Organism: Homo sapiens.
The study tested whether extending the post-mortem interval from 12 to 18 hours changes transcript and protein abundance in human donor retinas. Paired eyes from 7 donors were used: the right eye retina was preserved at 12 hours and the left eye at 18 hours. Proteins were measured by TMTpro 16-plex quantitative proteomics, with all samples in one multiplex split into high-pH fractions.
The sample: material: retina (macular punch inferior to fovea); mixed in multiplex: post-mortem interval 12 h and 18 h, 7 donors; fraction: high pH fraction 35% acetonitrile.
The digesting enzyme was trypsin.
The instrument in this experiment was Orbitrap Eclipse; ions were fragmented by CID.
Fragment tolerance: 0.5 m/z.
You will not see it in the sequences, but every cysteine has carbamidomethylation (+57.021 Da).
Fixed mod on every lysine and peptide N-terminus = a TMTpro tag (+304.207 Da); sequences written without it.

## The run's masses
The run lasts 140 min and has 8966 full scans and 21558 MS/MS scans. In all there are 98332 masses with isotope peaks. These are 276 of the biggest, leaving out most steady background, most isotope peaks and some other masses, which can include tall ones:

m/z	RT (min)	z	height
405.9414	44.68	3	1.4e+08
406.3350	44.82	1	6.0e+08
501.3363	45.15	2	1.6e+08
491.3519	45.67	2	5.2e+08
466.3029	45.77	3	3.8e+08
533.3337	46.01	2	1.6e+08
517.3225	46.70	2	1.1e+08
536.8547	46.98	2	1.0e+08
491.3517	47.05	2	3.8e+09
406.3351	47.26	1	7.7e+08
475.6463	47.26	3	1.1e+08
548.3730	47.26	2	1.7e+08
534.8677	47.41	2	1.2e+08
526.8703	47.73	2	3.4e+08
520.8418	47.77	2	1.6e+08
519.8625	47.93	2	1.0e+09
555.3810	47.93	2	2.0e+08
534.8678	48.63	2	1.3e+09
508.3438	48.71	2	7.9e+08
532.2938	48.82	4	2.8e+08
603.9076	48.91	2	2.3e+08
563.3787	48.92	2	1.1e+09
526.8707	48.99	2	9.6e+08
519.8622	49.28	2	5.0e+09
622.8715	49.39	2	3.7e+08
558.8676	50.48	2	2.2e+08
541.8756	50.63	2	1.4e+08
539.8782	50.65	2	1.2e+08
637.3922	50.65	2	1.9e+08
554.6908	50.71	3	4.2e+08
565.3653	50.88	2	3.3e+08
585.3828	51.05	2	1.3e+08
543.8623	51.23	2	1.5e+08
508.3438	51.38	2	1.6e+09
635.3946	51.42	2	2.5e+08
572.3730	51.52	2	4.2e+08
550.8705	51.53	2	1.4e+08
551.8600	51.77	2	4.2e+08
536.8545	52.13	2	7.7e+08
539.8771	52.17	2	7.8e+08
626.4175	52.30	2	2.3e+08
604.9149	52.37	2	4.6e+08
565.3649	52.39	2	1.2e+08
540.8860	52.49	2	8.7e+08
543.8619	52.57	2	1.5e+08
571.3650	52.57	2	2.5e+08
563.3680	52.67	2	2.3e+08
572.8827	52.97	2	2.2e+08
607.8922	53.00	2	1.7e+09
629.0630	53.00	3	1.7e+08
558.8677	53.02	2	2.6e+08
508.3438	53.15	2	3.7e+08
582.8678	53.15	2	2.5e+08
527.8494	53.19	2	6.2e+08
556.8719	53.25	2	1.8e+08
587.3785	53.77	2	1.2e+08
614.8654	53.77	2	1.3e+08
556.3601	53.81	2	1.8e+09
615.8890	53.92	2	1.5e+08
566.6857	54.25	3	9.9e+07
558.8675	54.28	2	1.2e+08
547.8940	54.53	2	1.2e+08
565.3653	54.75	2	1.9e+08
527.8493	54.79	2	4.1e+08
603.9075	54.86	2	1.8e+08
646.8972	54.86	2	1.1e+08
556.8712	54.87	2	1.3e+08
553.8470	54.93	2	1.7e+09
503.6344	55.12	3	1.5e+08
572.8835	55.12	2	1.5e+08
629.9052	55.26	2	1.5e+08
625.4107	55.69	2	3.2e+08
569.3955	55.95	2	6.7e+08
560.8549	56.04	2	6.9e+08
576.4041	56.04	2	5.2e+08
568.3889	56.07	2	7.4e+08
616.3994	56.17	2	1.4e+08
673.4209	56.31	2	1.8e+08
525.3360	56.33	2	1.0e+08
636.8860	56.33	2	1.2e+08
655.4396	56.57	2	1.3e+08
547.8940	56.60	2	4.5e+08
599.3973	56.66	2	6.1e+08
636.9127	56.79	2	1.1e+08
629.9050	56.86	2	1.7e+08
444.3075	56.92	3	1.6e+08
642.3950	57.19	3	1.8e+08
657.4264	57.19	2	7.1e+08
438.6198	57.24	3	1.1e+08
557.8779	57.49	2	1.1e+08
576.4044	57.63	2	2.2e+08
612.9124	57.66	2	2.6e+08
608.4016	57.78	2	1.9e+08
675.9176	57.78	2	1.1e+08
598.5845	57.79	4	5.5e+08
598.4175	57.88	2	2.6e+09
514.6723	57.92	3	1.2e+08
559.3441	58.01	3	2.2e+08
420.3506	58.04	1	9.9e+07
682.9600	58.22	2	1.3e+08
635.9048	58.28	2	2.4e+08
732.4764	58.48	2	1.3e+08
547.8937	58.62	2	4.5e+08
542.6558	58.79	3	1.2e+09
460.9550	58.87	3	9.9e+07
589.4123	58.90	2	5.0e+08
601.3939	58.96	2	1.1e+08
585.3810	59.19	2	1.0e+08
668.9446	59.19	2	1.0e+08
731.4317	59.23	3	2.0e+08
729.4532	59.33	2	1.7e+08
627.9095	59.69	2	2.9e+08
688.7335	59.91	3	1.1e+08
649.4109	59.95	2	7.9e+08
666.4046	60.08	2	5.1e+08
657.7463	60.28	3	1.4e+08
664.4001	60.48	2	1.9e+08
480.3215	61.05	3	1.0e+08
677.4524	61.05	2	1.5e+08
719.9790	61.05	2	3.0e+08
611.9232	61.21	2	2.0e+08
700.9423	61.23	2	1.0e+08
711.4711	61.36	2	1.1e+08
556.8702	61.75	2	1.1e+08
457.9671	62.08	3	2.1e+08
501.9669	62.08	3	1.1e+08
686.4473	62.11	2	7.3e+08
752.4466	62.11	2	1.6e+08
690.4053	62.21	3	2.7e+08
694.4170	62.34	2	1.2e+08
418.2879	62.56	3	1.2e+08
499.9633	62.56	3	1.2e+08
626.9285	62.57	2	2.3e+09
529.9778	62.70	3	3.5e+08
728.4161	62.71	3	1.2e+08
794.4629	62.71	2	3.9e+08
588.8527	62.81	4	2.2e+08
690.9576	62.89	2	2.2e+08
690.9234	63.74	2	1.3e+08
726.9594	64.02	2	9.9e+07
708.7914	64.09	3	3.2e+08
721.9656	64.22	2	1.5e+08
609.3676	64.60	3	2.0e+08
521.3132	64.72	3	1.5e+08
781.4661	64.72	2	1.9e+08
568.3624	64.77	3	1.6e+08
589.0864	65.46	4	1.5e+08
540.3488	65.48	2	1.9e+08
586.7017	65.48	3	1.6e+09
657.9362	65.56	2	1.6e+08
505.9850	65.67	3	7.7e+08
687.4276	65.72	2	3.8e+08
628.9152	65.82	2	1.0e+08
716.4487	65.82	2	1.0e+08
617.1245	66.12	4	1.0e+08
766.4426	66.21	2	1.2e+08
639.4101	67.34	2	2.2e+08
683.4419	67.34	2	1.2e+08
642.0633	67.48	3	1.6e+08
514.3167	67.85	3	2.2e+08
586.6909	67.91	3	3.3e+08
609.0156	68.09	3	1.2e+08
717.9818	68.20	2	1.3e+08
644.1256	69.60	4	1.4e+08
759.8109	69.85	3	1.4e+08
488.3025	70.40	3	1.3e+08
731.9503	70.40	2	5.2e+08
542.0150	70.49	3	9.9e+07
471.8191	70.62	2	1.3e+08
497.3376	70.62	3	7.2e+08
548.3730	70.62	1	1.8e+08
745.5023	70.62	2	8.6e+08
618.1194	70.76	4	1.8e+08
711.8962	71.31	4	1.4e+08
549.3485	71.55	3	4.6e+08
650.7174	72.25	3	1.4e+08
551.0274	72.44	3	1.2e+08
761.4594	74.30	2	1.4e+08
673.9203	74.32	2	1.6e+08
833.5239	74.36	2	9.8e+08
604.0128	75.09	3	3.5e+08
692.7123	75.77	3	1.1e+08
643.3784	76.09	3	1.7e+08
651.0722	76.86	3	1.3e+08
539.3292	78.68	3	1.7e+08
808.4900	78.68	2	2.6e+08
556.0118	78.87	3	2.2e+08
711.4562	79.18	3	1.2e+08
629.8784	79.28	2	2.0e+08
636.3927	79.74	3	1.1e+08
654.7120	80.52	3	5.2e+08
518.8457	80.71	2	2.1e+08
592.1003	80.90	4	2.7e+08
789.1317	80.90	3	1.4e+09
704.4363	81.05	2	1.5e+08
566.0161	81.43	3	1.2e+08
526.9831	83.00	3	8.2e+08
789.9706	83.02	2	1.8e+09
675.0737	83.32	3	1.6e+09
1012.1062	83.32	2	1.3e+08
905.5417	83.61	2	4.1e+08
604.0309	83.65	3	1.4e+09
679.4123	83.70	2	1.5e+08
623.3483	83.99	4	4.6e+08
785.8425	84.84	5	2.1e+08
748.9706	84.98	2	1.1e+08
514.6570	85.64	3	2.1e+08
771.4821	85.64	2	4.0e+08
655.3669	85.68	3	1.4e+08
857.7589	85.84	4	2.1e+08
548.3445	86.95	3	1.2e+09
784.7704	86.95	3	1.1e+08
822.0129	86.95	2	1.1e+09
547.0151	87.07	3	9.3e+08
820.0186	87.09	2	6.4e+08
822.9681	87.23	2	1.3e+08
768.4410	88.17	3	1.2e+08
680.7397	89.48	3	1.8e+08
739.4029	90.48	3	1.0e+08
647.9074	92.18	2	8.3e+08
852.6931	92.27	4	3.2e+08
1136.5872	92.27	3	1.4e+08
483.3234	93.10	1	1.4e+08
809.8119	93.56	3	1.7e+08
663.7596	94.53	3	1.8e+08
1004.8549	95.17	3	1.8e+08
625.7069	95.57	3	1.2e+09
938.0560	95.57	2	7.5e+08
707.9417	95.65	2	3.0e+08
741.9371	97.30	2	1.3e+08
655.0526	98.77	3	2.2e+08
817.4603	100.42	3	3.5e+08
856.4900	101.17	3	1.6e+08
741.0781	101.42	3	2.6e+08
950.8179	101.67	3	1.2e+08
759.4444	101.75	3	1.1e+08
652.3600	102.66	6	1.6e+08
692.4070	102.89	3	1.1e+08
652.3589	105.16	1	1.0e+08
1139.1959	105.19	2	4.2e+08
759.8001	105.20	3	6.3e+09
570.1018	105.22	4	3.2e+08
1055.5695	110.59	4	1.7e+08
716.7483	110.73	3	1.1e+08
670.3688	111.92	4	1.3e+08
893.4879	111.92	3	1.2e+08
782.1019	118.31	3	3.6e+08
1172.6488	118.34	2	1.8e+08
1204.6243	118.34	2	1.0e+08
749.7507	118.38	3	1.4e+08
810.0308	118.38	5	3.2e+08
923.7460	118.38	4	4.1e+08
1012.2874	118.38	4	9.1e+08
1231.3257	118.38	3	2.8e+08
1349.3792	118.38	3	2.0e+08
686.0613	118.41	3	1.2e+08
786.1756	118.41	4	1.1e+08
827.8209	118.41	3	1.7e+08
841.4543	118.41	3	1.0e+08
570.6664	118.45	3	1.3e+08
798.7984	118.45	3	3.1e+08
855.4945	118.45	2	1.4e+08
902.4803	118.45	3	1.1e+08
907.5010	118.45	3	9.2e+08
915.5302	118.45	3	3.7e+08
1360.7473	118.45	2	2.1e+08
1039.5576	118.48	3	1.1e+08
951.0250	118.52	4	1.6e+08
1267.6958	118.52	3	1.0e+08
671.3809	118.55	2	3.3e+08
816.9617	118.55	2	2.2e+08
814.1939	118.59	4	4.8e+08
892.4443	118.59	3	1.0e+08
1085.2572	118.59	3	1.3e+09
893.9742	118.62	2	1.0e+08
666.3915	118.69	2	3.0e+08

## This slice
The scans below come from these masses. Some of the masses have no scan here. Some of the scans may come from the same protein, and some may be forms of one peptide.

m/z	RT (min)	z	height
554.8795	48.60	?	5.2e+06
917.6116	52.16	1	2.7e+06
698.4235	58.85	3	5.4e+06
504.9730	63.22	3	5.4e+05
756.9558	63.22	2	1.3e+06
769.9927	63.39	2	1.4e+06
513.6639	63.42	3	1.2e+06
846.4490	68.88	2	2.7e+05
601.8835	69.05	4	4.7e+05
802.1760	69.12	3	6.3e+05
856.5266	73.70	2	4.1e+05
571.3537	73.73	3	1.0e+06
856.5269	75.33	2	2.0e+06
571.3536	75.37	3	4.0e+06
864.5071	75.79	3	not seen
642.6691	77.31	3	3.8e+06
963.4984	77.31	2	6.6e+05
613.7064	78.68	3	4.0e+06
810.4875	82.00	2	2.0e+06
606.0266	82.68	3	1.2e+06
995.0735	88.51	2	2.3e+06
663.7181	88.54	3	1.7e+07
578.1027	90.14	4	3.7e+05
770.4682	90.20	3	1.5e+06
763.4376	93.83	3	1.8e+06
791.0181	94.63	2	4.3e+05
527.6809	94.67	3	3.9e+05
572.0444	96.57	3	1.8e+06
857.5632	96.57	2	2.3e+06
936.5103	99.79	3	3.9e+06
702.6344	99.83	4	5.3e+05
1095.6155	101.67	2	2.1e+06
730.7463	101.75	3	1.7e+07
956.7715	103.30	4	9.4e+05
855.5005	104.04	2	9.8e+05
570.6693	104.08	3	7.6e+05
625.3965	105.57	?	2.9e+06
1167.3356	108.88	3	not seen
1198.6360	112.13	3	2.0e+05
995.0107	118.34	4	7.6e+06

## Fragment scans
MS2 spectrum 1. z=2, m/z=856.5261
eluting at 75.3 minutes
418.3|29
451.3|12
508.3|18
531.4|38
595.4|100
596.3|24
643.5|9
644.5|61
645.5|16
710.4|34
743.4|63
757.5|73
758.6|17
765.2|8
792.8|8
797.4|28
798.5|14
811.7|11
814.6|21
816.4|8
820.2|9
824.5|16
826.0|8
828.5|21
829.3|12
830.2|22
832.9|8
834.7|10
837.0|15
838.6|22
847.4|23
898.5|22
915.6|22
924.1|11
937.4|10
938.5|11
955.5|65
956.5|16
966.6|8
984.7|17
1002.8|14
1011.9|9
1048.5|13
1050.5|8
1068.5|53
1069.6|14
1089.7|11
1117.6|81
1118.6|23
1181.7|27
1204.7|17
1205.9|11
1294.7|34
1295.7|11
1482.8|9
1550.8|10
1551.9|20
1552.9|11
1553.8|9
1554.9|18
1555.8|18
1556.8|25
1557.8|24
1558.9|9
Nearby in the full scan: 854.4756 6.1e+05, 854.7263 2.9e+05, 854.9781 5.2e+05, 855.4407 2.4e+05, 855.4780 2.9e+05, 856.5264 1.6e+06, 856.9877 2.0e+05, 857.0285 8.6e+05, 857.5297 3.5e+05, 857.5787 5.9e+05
Likeliest peptide: LLLLGTSN[Deamidated]SGK 0.99
Peak assignments: 418.3 = b1; 451.3 = y1; 508.3 = y2; 531.4 = b2; 595.4 = y3; 596.3 = y3 iso1; 644.5 = b3; 645.5 = b3 iso1; 710.4 = y4; 757.5 = b4; 758.6 = b4 iso1; 797.4 = y5; 798.5 = y5 iso1; 814.6 = b5; 847.4 = parent-H2O 2+; 898.5 = y6; 915.6 = b6; 938.5 = y7-NH3; 955.5 = y7; 956.5 = y7 iso1; 984.7 = b7-H2O; 1002.8 = b7; 1050.5 = y8-H2O; 1068.5 = y8; 1069.6 = y8 iso1; 1089.7 = a8; 1117.6 = b8; 1118.6 = b8 iso1; 1181.7 = y9; 1204.7 = b9; 1205.9 = b9 iso1; 1294.7 = y10; 1295.7 = y10 iso1

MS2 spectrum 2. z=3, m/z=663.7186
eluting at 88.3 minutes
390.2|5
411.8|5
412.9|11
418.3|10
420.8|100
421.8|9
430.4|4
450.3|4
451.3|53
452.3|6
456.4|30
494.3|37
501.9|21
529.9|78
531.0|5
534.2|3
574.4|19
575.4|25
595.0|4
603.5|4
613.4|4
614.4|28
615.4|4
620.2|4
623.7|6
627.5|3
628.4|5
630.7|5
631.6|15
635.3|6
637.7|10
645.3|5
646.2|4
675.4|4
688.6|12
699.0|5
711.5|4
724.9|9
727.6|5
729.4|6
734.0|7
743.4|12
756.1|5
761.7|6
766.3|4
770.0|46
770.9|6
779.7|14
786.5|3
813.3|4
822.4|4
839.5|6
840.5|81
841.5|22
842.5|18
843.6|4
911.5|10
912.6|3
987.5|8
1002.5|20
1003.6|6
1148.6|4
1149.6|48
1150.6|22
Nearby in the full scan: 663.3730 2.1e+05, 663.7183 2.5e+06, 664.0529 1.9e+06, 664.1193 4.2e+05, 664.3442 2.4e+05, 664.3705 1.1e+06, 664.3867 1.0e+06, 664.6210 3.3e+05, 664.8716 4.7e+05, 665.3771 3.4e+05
Likeliest peptide: IPLTICFPEYK 0.99
Peak assignments: 412.9 = b5-H2O 2+; 418.3 = b1; 420.8 = y4 2+; 451.3 = y1; 452.3 = y1 iso1; 494.3 = y5 2+; 501.9 = b6 2+; 574.4 = y6 2+; 575.4 = b7 2+; 614.4 = y2; 615.4 = y2 iso1; 628.4 = b3; 688.6 = b9 2+; 711.5 = b4-H2O; 729.4 = b4; 743.4 = y3; 770.0 = b10 2+; 786.5 = y10 2+; 840.5 = y4; 841.5 = y4 iso1; 987.5 = y5; 1002.5 = b6; 1003.6 = b6 iso1; 1149.6 = b7; 1150.6 = b7 iso1

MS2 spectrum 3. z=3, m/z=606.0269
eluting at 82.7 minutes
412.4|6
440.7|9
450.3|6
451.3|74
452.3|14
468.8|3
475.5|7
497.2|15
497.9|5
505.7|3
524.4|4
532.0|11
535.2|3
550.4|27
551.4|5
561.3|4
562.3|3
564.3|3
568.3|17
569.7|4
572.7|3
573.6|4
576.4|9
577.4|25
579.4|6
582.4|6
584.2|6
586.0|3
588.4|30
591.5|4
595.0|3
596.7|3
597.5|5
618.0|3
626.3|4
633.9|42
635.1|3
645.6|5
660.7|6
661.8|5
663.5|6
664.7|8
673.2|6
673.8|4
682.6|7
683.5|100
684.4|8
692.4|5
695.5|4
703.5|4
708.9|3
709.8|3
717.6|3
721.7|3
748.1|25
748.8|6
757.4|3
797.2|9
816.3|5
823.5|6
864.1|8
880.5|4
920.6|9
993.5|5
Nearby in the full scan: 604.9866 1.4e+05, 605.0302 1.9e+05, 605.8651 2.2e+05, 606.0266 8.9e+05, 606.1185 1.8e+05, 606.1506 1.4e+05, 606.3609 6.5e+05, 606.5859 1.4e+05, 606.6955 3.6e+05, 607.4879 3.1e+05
Likeliest peptide: SFQNVLCLVK 0.99
Peak assignments: 440.7 = b5 2+; 451.3 = y1; 452.3 = y1 iso1; 497.2 = b6 2+; 550.4 = y2; 551.4 = y2 iso1; 568.3 = b7-H2O 2+; 577.4 = b7 2+; 633.9 = b8 2+; 663.5 = y3; 683.5 = b9 2+; 823.5 = y4; 880.5 = b5; 993.5 = b6

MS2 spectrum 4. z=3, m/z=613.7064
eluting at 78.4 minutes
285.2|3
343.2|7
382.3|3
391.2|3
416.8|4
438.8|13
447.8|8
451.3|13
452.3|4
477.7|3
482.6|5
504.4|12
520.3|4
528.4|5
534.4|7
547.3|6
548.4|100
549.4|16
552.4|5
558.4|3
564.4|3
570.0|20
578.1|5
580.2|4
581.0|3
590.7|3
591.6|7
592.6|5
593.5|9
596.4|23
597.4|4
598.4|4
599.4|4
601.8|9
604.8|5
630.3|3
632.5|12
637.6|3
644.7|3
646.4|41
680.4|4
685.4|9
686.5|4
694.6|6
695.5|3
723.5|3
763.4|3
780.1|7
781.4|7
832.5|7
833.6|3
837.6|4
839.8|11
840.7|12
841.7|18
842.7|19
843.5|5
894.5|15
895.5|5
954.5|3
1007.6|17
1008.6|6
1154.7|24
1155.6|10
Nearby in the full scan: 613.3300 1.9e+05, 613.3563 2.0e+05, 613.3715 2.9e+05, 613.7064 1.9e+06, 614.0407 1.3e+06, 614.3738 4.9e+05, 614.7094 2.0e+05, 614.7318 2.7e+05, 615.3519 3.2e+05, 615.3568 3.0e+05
Likeliest peptide: FVETLIFHPK 0.99
Peak assignments: 343.2 = y3 2+; 416.8 = y4 2+; 438.8 = b5-H2O 2+; 447.8 = b5 2+; 451.3 = y1; 504.4 = b6 2+; 548.4 = y2; 549.4 = y2 iso1; 646.4 = b8 2+; 680.4 = b3; 685.4 = y3; 686.5 = y3 iso1; 694.6 = y9 2+; 763.4 = b4-H2O; 781.4 = b4; 832.5 = y4; 833.6 = y4 iso1; 894.5 = b5; 895.5 = b5 iso1; 1007.6 = b6; 1008.6 = b6 iso1; 1154.7 = b7; 1155.6 = b7 iso1

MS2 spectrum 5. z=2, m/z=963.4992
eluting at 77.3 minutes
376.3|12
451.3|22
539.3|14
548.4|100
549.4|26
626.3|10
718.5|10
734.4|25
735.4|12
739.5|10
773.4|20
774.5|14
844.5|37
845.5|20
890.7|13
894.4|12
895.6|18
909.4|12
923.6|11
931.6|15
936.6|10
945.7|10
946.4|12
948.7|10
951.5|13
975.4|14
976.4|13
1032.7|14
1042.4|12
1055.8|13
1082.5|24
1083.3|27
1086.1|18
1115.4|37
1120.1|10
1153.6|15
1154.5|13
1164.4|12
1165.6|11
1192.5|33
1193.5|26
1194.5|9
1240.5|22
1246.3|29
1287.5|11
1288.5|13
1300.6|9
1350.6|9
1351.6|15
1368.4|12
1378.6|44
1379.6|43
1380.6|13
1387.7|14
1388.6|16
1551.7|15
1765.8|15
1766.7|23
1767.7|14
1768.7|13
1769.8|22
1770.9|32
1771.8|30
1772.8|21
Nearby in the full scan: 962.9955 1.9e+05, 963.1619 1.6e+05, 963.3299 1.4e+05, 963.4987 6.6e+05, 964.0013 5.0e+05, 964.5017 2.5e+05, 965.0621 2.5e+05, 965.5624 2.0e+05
Likeliest peptide: AYSFAMGCWPK 0.99
Peak assignments: 376.3 = b1; 451.3 = y1; 539.3 = b2; 548.4 = y2; 549.4 = y2 iso1; 626.3 = b3; 734.4 = y3; 735.4 = y3 iso1; 773.4 = b4; 844.5 = b5; 845.5 = b5 iso1; 894.4 = y4; 951.5 = y5; 975.4 = b6; 1082.5 = y6; 1153.6 = y7; 1154.5 = y7 iso1; 1192.5 = b8; 1193.5 = b8 iso1; 1300.6 = y8; 1350.6 = a9; 1378.6 = b9; 1379.6 = b9 iso1; 1387.7 = y9

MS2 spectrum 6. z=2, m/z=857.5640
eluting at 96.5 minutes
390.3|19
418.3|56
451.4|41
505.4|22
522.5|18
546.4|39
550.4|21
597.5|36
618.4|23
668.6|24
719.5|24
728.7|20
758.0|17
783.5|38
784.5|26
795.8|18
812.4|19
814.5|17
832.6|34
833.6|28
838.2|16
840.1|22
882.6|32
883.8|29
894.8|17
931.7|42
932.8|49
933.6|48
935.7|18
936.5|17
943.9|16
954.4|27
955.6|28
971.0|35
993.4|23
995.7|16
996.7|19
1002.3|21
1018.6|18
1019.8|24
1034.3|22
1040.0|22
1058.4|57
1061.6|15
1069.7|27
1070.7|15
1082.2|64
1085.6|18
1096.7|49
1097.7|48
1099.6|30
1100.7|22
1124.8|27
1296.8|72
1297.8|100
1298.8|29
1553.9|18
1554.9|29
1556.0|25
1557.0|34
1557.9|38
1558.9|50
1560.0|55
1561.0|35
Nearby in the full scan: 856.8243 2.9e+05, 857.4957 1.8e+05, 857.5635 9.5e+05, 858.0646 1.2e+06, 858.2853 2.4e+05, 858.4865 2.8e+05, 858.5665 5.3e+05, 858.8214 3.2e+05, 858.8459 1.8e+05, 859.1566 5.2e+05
Likeliest peptide: ISITLVSVPLIVR 0.99
Peak assignments: 390.3 = a1; 418.3 = b1; 505.4 = b2; 597.5 = y5; 618.4 = b3; 719.5 = b4; 783.5 = y7; 814.5 = b5-H2O; 832.6 = b5; 882.6 = y8; 931.7 = b6; 995.7 = y9; 1018.6 = b7; 1096.7 = y10; 1099.6 = b8-H2O; 1100.7 = b8-H2O iso1; 1296.8 = y12

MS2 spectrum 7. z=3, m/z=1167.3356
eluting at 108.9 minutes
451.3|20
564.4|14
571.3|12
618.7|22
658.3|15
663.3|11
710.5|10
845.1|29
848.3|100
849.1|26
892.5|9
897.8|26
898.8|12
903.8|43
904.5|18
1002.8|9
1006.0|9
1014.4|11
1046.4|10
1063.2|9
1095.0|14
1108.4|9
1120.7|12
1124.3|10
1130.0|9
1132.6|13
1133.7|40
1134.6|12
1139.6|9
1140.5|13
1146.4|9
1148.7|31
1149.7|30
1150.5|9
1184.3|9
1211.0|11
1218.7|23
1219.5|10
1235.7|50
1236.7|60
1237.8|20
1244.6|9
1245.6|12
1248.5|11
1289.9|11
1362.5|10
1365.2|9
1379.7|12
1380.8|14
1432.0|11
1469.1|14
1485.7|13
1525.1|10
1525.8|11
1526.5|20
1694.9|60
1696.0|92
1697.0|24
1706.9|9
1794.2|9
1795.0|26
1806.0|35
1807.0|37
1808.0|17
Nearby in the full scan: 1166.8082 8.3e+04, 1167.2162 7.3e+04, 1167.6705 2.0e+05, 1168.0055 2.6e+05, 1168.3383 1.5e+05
Likeliest peptide: TFQLQLLSPSSSIVPAFN[Deamidated]TGTITQVIK 0.85
Peak assignments: 451.3 = y1; 564.4 = y2; 663.3 = y3 or b3-H2O; 710.5 = b10 2+; 845.1 = b13-H2O 2+; 848.3 = y13 2+; 892.5 = y5; 897.8 = y14 2+; 903.8 = b14 2+; 904.5 = b5-H2O; 1120.7 = a7; 1124.3 = y19-H2O 2+; 1148.7 = b7; 1218.7 = b8-NH3; 1235.7 = b8; 1248.5 = b21 2+; 1289.9 = y22 2+; 1379.7 = y10; 1694.9 = y13; 1706.9 = b13; 1806.0 = b14; 1807.0 = b14 iso1

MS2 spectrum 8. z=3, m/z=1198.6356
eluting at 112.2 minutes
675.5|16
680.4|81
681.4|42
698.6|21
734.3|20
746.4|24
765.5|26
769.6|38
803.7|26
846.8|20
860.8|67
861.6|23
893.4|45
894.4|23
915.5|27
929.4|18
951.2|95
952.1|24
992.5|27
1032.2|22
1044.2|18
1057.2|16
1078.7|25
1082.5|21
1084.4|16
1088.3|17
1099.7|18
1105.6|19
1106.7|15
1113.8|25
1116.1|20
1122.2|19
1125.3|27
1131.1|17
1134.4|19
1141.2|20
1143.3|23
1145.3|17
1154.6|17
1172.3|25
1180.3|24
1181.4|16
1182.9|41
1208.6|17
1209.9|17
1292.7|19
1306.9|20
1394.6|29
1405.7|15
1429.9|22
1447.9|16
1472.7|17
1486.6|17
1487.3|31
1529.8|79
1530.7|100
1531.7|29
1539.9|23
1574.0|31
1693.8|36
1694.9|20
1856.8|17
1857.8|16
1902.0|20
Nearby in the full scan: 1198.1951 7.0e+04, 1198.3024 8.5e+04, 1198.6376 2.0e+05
Likeliest peptide: LVYPPGFM[Oxidation]GLAASLYYPQQAIVFAQVSGER selected as M+1 0.85
Peak assignments: 675.5 = y6; 680.4 = b3; 681.4 = b3 iso1; 746.4 = y7; 765.5 = y14 2+; 769.6 = b12 2+; 893.4 = y8; 894.4 = y8 iso1; 951.2 = b15 2+; 992.5 = y9; 1078.7 = b7; 1099.7 = y20 2+; 1105.6 = y10; 1106.7 = y10 iso1; 1145.3 = b18 2+; 1529.8 = y14

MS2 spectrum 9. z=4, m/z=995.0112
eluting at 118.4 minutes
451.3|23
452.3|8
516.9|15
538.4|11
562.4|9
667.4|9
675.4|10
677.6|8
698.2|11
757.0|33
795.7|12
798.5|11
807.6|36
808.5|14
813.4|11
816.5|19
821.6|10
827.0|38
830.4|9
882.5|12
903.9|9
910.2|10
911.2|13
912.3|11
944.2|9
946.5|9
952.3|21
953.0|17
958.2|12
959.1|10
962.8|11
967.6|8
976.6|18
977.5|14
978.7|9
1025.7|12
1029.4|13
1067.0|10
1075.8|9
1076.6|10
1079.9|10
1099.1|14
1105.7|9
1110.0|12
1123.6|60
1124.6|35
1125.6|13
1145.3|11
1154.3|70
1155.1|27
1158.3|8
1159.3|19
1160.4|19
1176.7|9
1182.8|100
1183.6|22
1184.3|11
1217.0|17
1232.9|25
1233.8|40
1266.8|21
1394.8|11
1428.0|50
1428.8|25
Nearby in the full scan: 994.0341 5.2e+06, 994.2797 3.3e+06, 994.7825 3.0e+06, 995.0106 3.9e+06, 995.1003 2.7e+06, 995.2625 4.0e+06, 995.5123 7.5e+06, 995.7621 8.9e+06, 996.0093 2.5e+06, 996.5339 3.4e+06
Likeliest peptide: SPLTICFPEYTGPSAFTEAVAYIQAQYESK 0.90
Peak assignments: 451.3 = y1; 452.3 = y1 iso1; 538.4 = y2; 667.4 = y3; 757.0 = b10 2+; 798.5 = b5-H2O; 807.6 = b11 2+; 813.4 = y4-NH3; 816.5 = b5; 830.4 = y4; 976.6 = b6; 977.5 = b6 iso1; 1029.4 = y6; 1105.7 = y17 2+ or b7-H2O; 1123.6 = b7; 1124.6 = b7 iso1; 1154.3 = y18 2+; 1182.8 = y19 2+; 1428.0 = y23 2+

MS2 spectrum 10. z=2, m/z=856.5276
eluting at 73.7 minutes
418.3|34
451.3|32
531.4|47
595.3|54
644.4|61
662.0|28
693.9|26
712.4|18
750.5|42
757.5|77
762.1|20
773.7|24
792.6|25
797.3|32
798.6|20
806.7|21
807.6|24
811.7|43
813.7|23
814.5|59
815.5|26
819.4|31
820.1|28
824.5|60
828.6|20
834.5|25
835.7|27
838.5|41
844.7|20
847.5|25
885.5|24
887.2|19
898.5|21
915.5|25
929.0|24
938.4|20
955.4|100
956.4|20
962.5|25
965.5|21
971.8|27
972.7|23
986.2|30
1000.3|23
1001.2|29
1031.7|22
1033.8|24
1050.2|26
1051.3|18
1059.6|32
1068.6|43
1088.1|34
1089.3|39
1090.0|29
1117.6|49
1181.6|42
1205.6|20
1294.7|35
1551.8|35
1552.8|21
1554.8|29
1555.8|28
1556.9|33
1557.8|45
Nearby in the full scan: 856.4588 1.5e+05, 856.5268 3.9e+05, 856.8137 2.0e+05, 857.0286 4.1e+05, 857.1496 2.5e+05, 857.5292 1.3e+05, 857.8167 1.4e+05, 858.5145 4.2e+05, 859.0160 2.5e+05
The same precursor as scan 1, but 2 min earlier. The peaks in common include that scan's y1, y3, y5, y6, y7, y8, y9 and y10.
Likeliest peptide: LLLLGTSN[Deamidated]SGK 0.99
Peak assignments: 418.3 = b1; 451.3 = y1; 531.4 = b2; 595.3 = y3; 644.4 = b3; 757.5 = b4; 797.3 = y5; 814.5 = b5; 815.5 = b5 iso1; 847.5 = parent-H2O 2+; 898.5 = y6; 915.5 = b6; 938.4 = y7-NH3; 955.4 = y7; 956.4 = y7 iso1; 1068.6 = y8; 1117.6 = b8; 1181.6 = y9; 1294.7 = y10

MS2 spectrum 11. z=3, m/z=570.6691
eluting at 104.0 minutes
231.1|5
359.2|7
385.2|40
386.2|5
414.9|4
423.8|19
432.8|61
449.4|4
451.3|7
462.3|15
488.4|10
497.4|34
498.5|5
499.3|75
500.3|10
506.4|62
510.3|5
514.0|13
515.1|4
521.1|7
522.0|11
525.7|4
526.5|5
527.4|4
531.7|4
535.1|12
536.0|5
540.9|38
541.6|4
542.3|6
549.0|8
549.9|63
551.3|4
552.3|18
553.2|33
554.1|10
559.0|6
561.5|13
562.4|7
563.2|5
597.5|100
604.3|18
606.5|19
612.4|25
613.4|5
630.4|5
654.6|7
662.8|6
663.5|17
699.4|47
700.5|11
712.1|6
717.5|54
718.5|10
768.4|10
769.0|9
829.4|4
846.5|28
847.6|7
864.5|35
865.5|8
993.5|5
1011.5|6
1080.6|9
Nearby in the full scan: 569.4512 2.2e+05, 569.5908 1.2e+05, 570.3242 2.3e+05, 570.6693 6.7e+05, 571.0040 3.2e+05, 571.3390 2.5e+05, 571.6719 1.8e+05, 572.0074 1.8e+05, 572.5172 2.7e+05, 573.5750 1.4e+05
Likeliest peptide: DLALFFSLNPIR 0.99
Peak assignments: 385.2 = y3; 386.2 = y3 iso1; 423.8 = y7 2+; 432.8 = b5 2+; 488.4 = y8-H2O 2+; 497.4 = y8 2+; 499.3 = y4; 500.3 = y4 iso1; 506.4 = b6 2+; 540.9 = b7-H2O 2+; 549.9 = b7 2+; 597.5 = b8-H2O 2+; 604.3 = b3; 606.5 = b8 2+; 612.4 = y5; 613.4 = y5 iso1; 663.5 = b9 2+; 699.4 = y6; 700.5 = y6 iso1; 712.1 = b10 2+; 717.5 = b4; 718.5 = b4 iso1; 768.4 = b11 2+; 829.4 = y7-NH3; 846.5 = y7; 847.6 = y7 iso1; 864.5 = b5; 865.5 = b5 iso1; 993.5 = y8; 1011.5 = b6; 1080.6 = b7-H2O

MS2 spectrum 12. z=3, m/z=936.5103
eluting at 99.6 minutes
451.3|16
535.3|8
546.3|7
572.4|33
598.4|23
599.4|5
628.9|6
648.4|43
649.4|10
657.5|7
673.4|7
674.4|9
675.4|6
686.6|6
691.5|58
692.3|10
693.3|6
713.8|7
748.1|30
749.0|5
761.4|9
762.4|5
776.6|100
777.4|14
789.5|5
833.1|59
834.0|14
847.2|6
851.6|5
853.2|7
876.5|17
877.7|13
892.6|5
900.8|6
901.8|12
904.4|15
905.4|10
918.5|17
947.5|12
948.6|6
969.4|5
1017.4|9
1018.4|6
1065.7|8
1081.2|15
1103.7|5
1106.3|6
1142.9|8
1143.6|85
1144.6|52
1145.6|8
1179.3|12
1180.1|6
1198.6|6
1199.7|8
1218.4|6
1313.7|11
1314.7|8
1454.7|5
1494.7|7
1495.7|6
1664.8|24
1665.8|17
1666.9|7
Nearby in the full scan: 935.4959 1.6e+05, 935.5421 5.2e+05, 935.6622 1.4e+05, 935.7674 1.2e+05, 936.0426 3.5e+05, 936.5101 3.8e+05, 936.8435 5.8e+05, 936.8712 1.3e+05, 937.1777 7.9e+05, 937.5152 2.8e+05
Likeliest peptide: VMLPGQCQYLGLPVADYFK 0.99
Peak assignments: 451.3 = y1; 535.3 = b2; 572.4 = y7 2+; 598.4 = y2; 599.4 = y2 iso1; 628.9 = y8 2+; 648.4 = b3; 649.4 = b3 iso1; 657.5 = y9 2+; 691.5 = b9 2+; 713.8 = y10 2+; 748.1 = b10 2+; 761.4 = y3; 762.4 = y3 iso1; 776.6 = b11 2+; 833.1 = b12 2+; 876.5 = y4; 947.5 = y5; 948.6 = y5 iso1; 1143.6 = y7; 1144.6 = y7 iso1; 1179.3 = b18 2+; 1313.7 = y9; 1314.7 = y9 iso1; 1494.7 = b10; 1495.7 = b10 iso1; 1664.8 = b12; 1665.8 = b12 iso1

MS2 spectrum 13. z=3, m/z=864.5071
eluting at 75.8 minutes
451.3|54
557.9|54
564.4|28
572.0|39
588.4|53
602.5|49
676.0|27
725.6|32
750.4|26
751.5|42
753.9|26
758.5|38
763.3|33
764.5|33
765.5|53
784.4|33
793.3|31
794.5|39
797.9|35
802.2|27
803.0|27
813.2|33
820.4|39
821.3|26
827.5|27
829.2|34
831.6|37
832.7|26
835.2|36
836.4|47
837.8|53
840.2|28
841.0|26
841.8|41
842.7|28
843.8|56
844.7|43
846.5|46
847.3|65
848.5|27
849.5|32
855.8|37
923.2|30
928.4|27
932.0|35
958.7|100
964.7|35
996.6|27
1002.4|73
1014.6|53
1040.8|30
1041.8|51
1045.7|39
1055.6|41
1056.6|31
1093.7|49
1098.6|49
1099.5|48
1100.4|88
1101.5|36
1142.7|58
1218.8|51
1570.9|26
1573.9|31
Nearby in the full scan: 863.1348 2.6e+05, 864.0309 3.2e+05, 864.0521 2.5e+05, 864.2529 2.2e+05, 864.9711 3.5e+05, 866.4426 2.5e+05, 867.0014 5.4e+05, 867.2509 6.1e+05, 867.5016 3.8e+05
Likeliest peptide: TPLSTGGTLAFVSPSLAVHK 0.90
Peak assignments: 451.3 = y1; 588.4 = y2; 602.5 = b10 2+; 676.0 = b11 2+; 725.6 = b12 2+; 758.5 = y4; 837.8 = y13 2+; 1002.4 = b18 2+; 1055.6 = y7; 1056.6 = y7 iso1; 1093.7 = y19 2+; 1142.7 = y8

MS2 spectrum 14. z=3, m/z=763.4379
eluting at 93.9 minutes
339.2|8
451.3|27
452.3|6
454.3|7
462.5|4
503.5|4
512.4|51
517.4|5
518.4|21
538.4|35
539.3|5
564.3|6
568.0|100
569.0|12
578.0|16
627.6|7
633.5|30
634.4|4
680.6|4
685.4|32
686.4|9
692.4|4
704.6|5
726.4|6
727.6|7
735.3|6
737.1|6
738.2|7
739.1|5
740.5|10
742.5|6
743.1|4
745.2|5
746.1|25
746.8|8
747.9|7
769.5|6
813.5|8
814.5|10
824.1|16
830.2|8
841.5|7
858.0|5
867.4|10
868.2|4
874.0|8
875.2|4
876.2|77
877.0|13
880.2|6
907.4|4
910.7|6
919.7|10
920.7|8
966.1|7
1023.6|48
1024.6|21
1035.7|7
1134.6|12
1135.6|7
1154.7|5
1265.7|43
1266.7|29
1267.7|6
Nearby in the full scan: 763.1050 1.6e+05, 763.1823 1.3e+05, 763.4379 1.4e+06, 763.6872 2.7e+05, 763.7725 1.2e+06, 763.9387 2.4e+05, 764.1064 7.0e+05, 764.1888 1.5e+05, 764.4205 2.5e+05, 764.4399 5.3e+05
Likeliest peptide: VLDQFQVMPLQFSK 0.99
Peak assignments: 451.3 = y1; 452.3 = y1 iso1; 512.4 = y6 2+; 517.4 = b2; 518.4 = b6 2+; 538.4 = y2; 539.3 = y2 iso1; 568.0 = b7 2+; 578.0 = y7 2+; 627.6 = y8 2+; 633.5 = b8 2+; 685.4 = y3; 686.4 = y3 iso1; 742.5 = b4-H2O; 813.5 = y4; 876.2 = b12 2+; 907.4 = b5; 919.7 = b13 2+; 1023.6 = y6; 1024.6 = y6 iso1; 1035.7 = b6; 1134.6 = b7; 1135.6 = b7 iso1; 1154.7 = y7; 1265.7 = b8; 1266.7 = b8 iso1

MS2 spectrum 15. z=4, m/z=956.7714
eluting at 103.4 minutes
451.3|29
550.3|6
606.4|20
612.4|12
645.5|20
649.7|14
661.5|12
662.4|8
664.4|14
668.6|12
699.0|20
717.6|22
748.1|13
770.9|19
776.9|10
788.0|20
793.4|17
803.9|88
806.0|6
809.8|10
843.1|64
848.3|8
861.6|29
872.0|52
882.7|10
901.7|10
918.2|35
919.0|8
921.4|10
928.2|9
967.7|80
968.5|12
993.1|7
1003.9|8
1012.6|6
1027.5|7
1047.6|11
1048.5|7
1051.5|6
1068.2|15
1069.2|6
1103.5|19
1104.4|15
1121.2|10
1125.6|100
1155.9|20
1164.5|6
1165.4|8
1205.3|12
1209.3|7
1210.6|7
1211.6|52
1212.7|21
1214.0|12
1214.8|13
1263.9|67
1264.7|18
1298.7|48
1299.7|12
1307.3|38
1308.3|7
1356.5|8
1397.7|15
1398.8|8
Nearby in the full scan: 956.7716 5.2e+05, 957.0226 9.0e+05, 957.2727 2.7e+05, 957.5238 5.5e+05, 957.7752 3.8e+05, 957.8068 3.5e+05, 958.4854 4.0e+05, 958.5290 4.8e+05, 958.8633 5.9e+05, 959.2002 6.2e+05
Likeliest peptide: LRPLSYPQTDVFLVCFSVVSPSSFENVK 0.99
Peak assignments: 451.3 = y1; 550.3 = y2; 606.4 = y8 2+; 664.4 = y3; 788.0 = b11 2+; 793.4 = y4; 861.6 = b12 2+; 918.2 = b13 2+; 967.7 = b14 2+; 1027.5 = y6; 1047.6 = b15 2+; 1121.2 = b16 2+; 1125.6 = y17 2+; 1164.5 = b17 2+; 1205.3 = b18-H2O 2+; 1211.6 = y8; 1212.7 = y8 iso1; 1263.9 = b19 2+; 1298.7 = y9; 1299.7 = y9 iso1; 1307.3 = b20 2+; 1397.7 = y10; 1398.8 = y10 iso1

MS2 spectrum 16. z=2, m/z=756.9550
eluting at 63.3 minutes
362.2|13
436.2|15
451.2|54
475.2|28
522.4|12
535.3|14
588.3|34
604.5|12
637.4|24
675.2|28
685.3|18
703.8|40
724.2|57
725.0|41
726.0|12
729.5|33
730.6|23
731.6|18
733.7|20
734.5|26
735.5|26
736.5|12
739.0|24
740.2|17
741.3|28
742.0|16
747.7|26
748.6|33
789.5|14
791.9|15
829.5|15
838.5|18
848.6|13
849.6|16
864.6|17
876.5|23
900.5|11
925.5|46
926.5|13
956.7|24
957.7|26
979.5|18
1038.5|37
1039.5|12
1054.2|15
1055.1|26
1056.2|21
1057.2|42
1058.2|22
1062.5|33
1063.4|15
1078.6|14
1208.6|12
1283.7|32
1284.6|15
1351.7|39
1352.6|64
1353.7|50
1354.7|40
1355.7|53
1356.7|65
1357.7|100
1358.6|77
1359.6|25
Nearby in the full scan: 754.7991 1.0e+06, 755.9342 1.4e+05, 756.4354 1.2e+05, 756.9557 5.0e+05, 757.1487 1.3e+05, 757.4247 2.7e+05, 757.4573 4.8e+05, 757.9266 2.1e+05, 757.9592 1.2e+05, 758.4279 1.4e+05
Likeliest peptide: GILSNSWK 0.99
Peak assignments: 362.2 = b1; 451.2 = y1; 475.2 = b2; 588.3 = b3; 637.4 = y2; 675.2 = b4; 724.2 = y3; 747.7 = parent-H2O 2+; 789.5 = b5; 838.5 = y4; 876.5 = b6; 925.5 = y5; 926.5 = y5 iso1; 1038.5 = y6; 1039.5 = y6 iso1; 1062.5 = b7; 1063.4 = b7 iso1

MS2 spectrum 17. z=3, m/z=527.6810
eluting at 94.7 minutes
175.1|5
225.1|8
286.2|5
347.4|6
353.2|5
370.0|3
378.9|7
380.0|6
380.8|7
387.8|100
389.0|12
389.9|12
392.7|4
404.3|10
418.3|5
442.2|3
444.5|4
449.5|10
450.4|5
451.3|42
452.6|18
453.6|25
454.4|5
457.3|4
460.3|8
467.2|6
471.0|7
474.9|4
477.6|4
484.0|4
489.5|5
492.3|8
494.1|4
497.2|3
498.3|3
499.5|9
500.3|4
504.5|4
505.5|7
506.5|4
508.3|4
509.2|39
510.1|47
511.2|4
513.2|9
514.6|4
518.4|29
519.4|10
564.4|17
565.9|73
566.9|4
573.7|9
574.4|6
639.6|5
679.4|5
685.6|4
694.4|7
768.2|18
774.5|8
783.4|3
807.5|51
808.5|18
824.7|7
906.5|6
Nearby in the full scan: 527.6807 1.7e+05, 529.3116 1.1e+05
Likeliest peptide: FELLPILK 0.98
Peak assignments: 387.8 = y4 2+; 404.3 = b4 2+; 451.3 = y1; 452.6 = b5 2+; 509.2 = b6 2+; 564.4 = y2; 694.4 = b3; 774.5 = y4; 807.5 = b4; 808.5 = b4 iso1

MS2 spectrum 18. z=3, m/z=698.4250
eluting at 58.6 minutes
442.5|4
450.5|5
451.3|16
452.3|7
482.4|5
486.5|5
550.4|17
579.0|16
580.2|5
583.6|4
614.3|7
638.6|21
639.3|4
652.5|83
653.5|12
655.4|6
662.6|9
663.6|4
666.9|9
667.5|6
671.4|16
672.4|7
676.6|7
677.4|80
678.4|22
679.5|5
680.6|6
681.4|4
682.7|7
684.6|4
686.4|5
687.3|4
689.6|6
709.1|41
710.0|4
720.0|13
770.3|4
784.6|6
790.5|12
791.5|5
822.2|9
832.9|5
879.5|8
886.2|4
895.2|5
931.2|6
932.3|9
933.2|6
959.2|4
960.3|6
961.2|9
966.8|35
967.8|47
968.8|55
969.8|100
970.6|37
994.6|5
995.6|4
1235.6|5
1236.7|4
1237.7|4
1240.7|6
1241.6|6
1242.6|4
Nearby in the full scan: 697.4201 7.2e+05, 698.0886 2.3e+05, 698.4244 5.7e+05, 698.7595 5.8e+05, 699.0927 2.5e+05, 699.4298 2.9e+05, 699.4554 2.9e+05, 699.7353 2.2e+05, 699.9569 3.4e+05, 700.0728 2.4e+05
Likeliest peptide: KYAQGFLPEK 0.99
Peak assignments: 451.3 = y1; 550.4 = b4 2+; 579.0 = b5 2+; 652.5 = b6 2+; 677.4 = y3; 678.4 = y3 iso1; 709.1 = b7 2+; 790.5 = y4; 791.5 = y4 iso1; 822.2 = b9 2+; 994.6 = y6; 995.6 = y6 iso1

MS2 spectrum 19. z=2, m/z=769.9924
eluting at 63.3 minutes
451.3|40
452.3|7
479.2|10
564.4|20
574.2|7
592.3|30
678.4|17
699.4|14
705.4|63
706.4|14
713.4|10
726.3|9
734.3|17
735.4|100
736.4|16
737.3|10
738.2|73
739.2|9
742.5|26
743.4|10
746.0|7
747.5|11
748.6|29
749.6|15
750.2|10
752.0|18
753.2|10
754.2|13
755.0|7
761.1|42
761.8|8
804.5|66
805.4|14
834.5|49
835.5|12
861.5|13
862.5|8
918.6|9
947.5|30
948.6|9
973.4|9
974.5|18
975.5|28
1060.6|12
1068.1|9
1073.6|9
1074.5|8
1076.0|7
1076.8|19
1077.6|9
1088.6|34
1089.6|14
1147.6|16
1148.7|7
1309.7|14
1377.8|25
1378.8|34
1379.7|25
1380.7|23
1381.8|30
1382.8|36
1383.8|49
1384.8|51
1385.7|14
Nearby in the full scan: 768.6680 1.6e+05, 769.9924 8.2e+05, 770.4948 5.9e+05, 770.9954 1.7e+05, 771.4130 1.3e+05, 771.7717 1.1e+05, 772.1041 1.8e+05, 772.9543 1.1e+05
Likeliest peptide: SSLLVGNLK 0.99
Peak assignments: 451.3 = y1 or a2; 479.2 = b2; 564.4 = y2; 592.3 = b3; 678.4 = y3; 705.4 = b4; 706.4 = b4 iso1; 735.4 = y4; 736.4 = y4 iso1; 761.1 = parent-H2O 2+; 804.5 = b5; 805.4 = b5 iso1; 834.5 = y5; 835.5 = y5 iso1; 861.5 = b6; 862.5 = b6 iso1; 947.5 = y6; 948.6 = y6 iso1; 975.5 = b7; 1060.6 = y7; 1088.6 = b8; 1089.6 = b8 iso1; 1147.6 = y8; 1148.7 = y8 iso1

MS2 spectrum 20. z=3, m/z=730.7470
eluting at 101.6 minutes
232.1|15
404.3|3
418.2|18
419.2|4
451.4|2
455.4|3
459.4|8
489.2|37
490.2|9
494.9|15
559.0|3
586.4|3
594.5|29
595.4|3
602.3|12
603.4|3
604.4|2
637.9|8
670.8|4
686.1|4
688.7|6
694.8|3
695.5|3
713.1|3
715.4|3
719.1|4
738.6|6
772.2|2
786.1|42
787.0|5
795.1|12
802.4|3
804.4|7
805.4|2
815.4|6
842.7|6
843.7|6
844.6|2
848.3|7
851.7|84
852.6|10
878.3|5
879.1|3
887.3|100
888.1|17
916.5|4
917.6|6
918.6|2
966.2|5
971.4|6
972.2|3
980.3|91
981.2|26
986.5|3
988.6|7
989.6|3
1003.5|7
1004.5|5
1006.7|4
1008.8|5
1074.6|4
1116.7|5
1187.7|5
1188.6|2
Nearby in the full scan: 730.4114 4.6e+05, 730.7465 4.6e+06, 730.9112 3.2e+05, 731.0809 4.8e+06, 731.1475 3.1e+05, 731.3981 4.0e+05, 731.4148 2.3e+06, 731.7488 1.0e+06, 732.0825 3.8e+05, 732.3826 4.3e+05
Likeliest peptide: VSIAELAQASNSLIAWGR 0.99
Peak assignments: 232.1 = y2; 404.3 = b1; 418.2 = y3; 419.2 = y3 iso1; 489.2 = y4; 490.2 = y4 iso1; 494.9 = b7 2+; 586.4 = b3-H2O; 594.5 = b9 2+; 602.3 = y5; 603.4 = y5 iso1; 715.4 = y6; 786.1 = b13-H2O 2+; 795.1 = b13 2+; 802.4 = y7; 804.4 = b5; 805.4 = b5 iso1; 851.7 = b14 2+; 887.3 = b15 2+; 916.5 = y8; 917.6 = b6; 918.6 = b6 iso1; 980.3 = b16 2+; 986.5 = y9-NH3; 988.6 = b7; 989.6 = b7 iso1; 1003.5 = y9; 1004.5 = y9 iso1; 1074.6 = y10; 1116.7 = b8; 1187.7 = b9; 1188.6 = b9 iso1

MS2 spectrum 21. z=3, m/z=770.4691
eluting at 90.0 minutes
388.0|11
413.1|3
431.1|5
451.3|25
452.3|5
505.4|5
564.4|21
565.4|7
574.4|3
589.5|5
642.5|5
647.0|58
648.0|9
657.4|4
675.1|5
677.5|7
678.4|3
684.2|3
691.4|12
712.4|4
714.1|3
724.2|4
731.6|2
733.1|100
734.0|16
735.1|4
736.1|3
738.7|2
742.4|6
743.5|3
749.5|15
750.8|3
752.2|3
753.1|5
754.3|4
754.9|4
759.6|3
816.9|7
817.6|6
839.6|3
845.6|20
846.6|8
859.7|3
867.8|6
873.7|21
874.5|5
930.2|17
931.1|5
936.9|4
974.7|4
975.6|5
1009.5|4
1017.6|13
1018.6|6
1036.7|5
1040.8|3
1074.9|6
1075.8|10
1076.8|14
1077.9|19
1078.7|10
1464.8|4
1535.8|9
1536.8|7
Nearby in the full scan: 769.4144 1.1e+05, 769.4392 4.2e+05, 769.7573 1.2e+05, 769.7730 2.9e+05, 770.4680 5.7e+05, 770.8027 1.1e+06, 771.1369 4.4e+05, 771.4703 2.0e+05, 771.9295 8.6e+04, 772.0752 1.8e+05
Likeliest peptide: IRPIFVFDGDAPLLK 0.99
Peak assignments: 388.0 = y4 2+; 451.3 = y1; 452.3 = y1 iso1; 564.4 = y2; 565.4 = y2 iso1; 574.4 = b2; 589.5 = b7 2+; 647.0 = b8 2+; 677.5 = y3; 678.4 = y3 iso1; 733.1 = b10 2+; 816.9 = b12 2+; 845.6 = y5; 846.6 = y5 iso1; 873.7 = b13 2+; 930.2 = b14 2+; 1017.6 = y7; 1018.6 = y7 iso1; 1464.8 = b10; 1535.8 = b11; 1536.8 = b11 iso1

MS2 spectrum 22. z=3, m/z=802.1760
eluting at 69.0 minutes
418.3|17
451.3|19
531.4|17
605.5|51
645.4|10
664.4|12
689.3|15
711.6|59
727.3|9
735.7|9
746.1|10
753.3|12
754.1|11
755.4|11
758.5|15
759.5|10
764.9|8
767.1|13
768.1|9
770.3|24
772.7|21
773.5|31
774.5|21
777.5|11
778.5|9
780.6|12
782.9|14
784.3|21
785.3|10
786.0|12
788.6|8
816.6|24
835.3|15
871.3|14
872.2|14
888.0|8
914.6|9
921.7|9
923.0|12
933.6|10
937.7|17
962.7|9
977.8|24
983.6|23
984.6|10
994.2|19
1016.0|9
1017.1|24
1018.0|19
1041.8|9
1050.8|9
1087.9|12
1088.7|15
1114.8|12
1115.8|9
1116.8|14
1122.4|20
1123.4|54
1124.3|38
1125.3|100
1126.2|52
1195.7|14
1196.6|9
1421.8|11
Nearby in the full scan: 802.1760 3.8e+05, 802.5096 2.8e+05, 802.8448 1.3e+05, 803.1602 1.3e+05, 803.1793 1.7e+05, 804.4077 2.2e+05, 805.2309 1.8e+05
Likeliest peptide: LINQPLPDLKNVK 0.99
Peak assignments: 418.3 = b1; 451.3 = y1; 531.4 = b2; 605.5 = y5 2+; 645.4 = b3; 664.4 = y3; 711.6 = y7 2+; 773.5 = b4; 816.6 = y9 2+; 871.3 = b10 2+; 937.7 = y11 2+; 977.8 = b12 2+; 983.6 = b6; 984.6 = b6 iso1; 994.2 = y12 2+; 1195.7 = b8; 1196.6 = b8 iso1; 1421.8 = y7

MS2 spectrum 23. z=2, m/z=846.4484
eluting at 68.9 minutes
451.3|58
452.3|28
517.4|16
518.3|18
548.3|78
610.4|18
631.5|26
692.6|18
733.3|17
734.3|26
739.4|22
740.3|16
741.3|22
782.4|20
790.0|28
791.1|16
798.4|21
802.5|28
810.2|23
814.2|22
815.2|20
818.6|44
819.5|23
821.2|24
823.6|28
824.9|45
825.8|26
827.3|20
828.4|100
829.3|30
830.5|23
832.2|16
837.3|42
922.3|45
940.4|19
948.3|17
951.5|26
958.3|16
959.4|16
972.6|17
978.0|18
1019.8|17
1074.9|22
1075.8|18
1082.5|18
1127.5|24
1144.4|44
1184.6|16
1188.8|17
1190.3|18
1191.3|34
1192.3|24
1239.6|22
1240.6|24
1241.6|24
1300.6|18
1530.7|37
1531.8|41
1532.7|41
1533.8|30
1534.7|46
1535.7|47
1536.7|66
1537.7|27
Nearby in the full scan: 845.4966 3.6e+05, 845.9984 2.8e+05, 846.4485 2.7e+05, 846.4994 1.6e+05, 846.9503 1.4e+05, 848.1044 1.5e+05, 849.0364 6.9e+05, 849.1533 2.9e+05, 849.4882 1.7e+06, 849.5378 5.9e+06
Compared with scan 5, this peptide measures about 234.10 Da lighter. Shared peaks include scan 5's y1, y2, y3, y5, y6 and y8. Moved by the same mass: scan 5's b5 to 610.4 (b3 here), b6 to 741.3 (b4 here), b8 to 958.3 (b6 here), b9 to 1144.4 (b7 here).
Likeliest peptide: SFAMGCWPK 0.99
Peak assignments: 451.3 = y1; 548.3 = y2; 610.4 = b3; 734.3 = y3; 741.3 = b4; 798.4 = b5; 837.3 = parent-H2O 2+; 940.4 = b6-H2O; 951.5 = y5; 958.3 = b6; 1082.5 = y6; 1144.4 = b7; 1300.6 = y8

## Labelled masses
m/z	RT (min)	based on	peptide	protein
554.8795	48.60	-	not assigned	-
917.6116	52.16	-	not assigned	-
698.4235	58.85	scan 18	KYAQGFLPEK	PHC2
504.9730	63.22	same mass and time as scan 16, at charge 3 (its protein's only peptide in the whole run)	GILSNSWK	NCBP3 (rests on one peptide)
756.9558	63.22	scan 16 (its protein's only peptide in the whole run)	GILSNSWK	NCBP3 (rests on one peptide)
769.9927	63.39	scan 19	SSLLVGNLK	PHC2
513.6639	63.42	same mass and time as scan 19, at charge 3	SSLLVGNLK	PHC2
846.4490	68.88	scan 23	SFAMGCWPK	ERI3
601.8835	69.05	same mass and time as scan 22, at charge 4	LINQPLPDLKNVK	MAP2
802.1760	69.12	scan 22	LINQPLPDLKNVK	MAP2
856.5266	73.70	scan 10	LLLLGTSN[Deamidated]SGK	GNAZ
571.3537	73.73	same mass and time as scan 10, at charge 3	LLLLGTSN[Deamidated]SGK	GNAZ
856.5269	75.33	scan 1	LLLLGTSN[Deamidated]SGK	GNAZ
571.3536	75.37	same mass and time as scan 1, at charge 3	LLLLGTSN[Deamidated]SGK	GNAZ
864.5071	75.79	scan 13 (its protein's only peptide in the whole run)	TPLSTGGTLAFVSPSLAVHK	GATAD2A (rests on one peptide)
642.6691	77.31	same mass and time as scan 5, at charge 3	AYSFAMGCWPK	ERI3
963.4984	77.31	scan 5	AYSFAMGCWPK	ERI3
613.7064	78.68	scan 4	FVETLIFHPK	SORCS2
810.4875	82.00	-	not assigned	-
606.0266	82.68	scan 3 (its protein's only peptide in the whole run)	SFQNVLCLVK	SSTR2 (rests on one peptide)
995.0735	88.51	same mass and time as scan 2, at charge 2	IPLTICFPEYK	GNAZ
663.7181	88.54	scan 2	IPLTICFPEYK	GNAZ
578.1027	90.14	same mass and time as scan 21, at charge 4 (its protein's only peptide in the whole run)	IRPIFVFDGDAPLLK	ERCC5 (rests on one peptide)
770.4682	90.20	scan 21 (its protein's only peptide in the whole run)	IRPIFVFDGDAPLLK	ERCC5 (rests on one peptide)
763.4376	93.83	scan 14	VLDQFQVMPLQFSK	SORCS2
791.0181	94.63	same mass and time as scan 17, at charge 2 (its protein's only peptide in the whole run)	FELLPILK	ZNF654 (rests on one peptide)
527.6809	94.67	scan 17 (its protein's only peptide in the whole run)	FELLPILK	ZNF654 (rests on one peptide)
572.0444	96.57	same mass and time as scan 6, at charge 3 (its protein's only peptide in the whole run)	ISITLVSVPLIVR	FAM210B (rests on one peptide)
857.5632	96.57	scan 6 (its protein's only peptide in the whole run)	ISITLVSVPLIVR	FAM210B (rests on one peptide)
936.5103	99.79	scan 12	VMLPGQCQYLGLPVADYFK	ERI3
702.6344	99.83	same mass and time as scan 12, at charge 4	VMLPGQCQYLGLPVADYFK	ERI3
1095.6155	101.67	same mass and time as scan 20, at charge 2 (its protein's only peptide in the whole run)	VSIAELAQASNSLIAWGR	DDRGK1 (rests on one peptide)
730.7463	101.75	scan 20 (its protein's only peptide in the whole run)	VSIAELAQASNSLIAWGR	DDRGK1 (rests on one peptide)
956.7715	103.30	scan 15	LRPLSYPQTDVFLVCFSVVSPSSFENVK	CDC42
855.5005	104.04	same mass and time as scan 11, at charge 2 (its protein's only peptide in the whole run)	DLALFFSLNPIR	WASHC4 (rests on one peptide)
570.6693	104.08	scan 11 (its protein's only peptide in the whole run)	DLALFFSLNPIR	WASHC4 (rests on one peptide)
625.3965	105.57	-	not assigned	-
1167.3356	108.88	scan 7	TFQLQLLSPSSSIVPAFN[Deamidated]TGTITQVIK	AP1G1
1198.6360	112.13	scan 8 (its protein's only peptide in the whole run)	LVYPPGFM[Oxidation]GLAASLYYPQQAIVFAQVSGER selected as M+1	APOO (rests on one peptide)
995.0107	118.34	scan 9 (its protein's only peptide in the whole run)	SPLTICFPEYTGPSAFTEAVAYIQAQYESK	GNAO1 (rests on one peptide)

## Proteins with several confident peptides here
- Scans 1, 2 and 10: 2 peptides of Guanine nucleotide-binding protein G(z) subunit alpha (GNAZ, P19086). These scans cover residues 36-46 and 282-292 of its 355 residues.
- Scans 4 and 14: 2 peptides of VPS10 domain-containing receptor SorCS2 (SORCS2, Q96PQ0). These scans cover residues 249-258 and 955-968 of its 1159 residues.
- Scans 5, 12 and 23: 3 peptides of ERI1 exoribonuclease 3 (ERI3, O43414). These scans cover residues 252-270 and 278-288 of its 337 residues.
- Scans 18 and 19: 2 peptides of Polyhomeotic-like protein 2 (PHC2, Q8IXK0). These scans cover residues 590-598 and 600-609 of its 858 residues.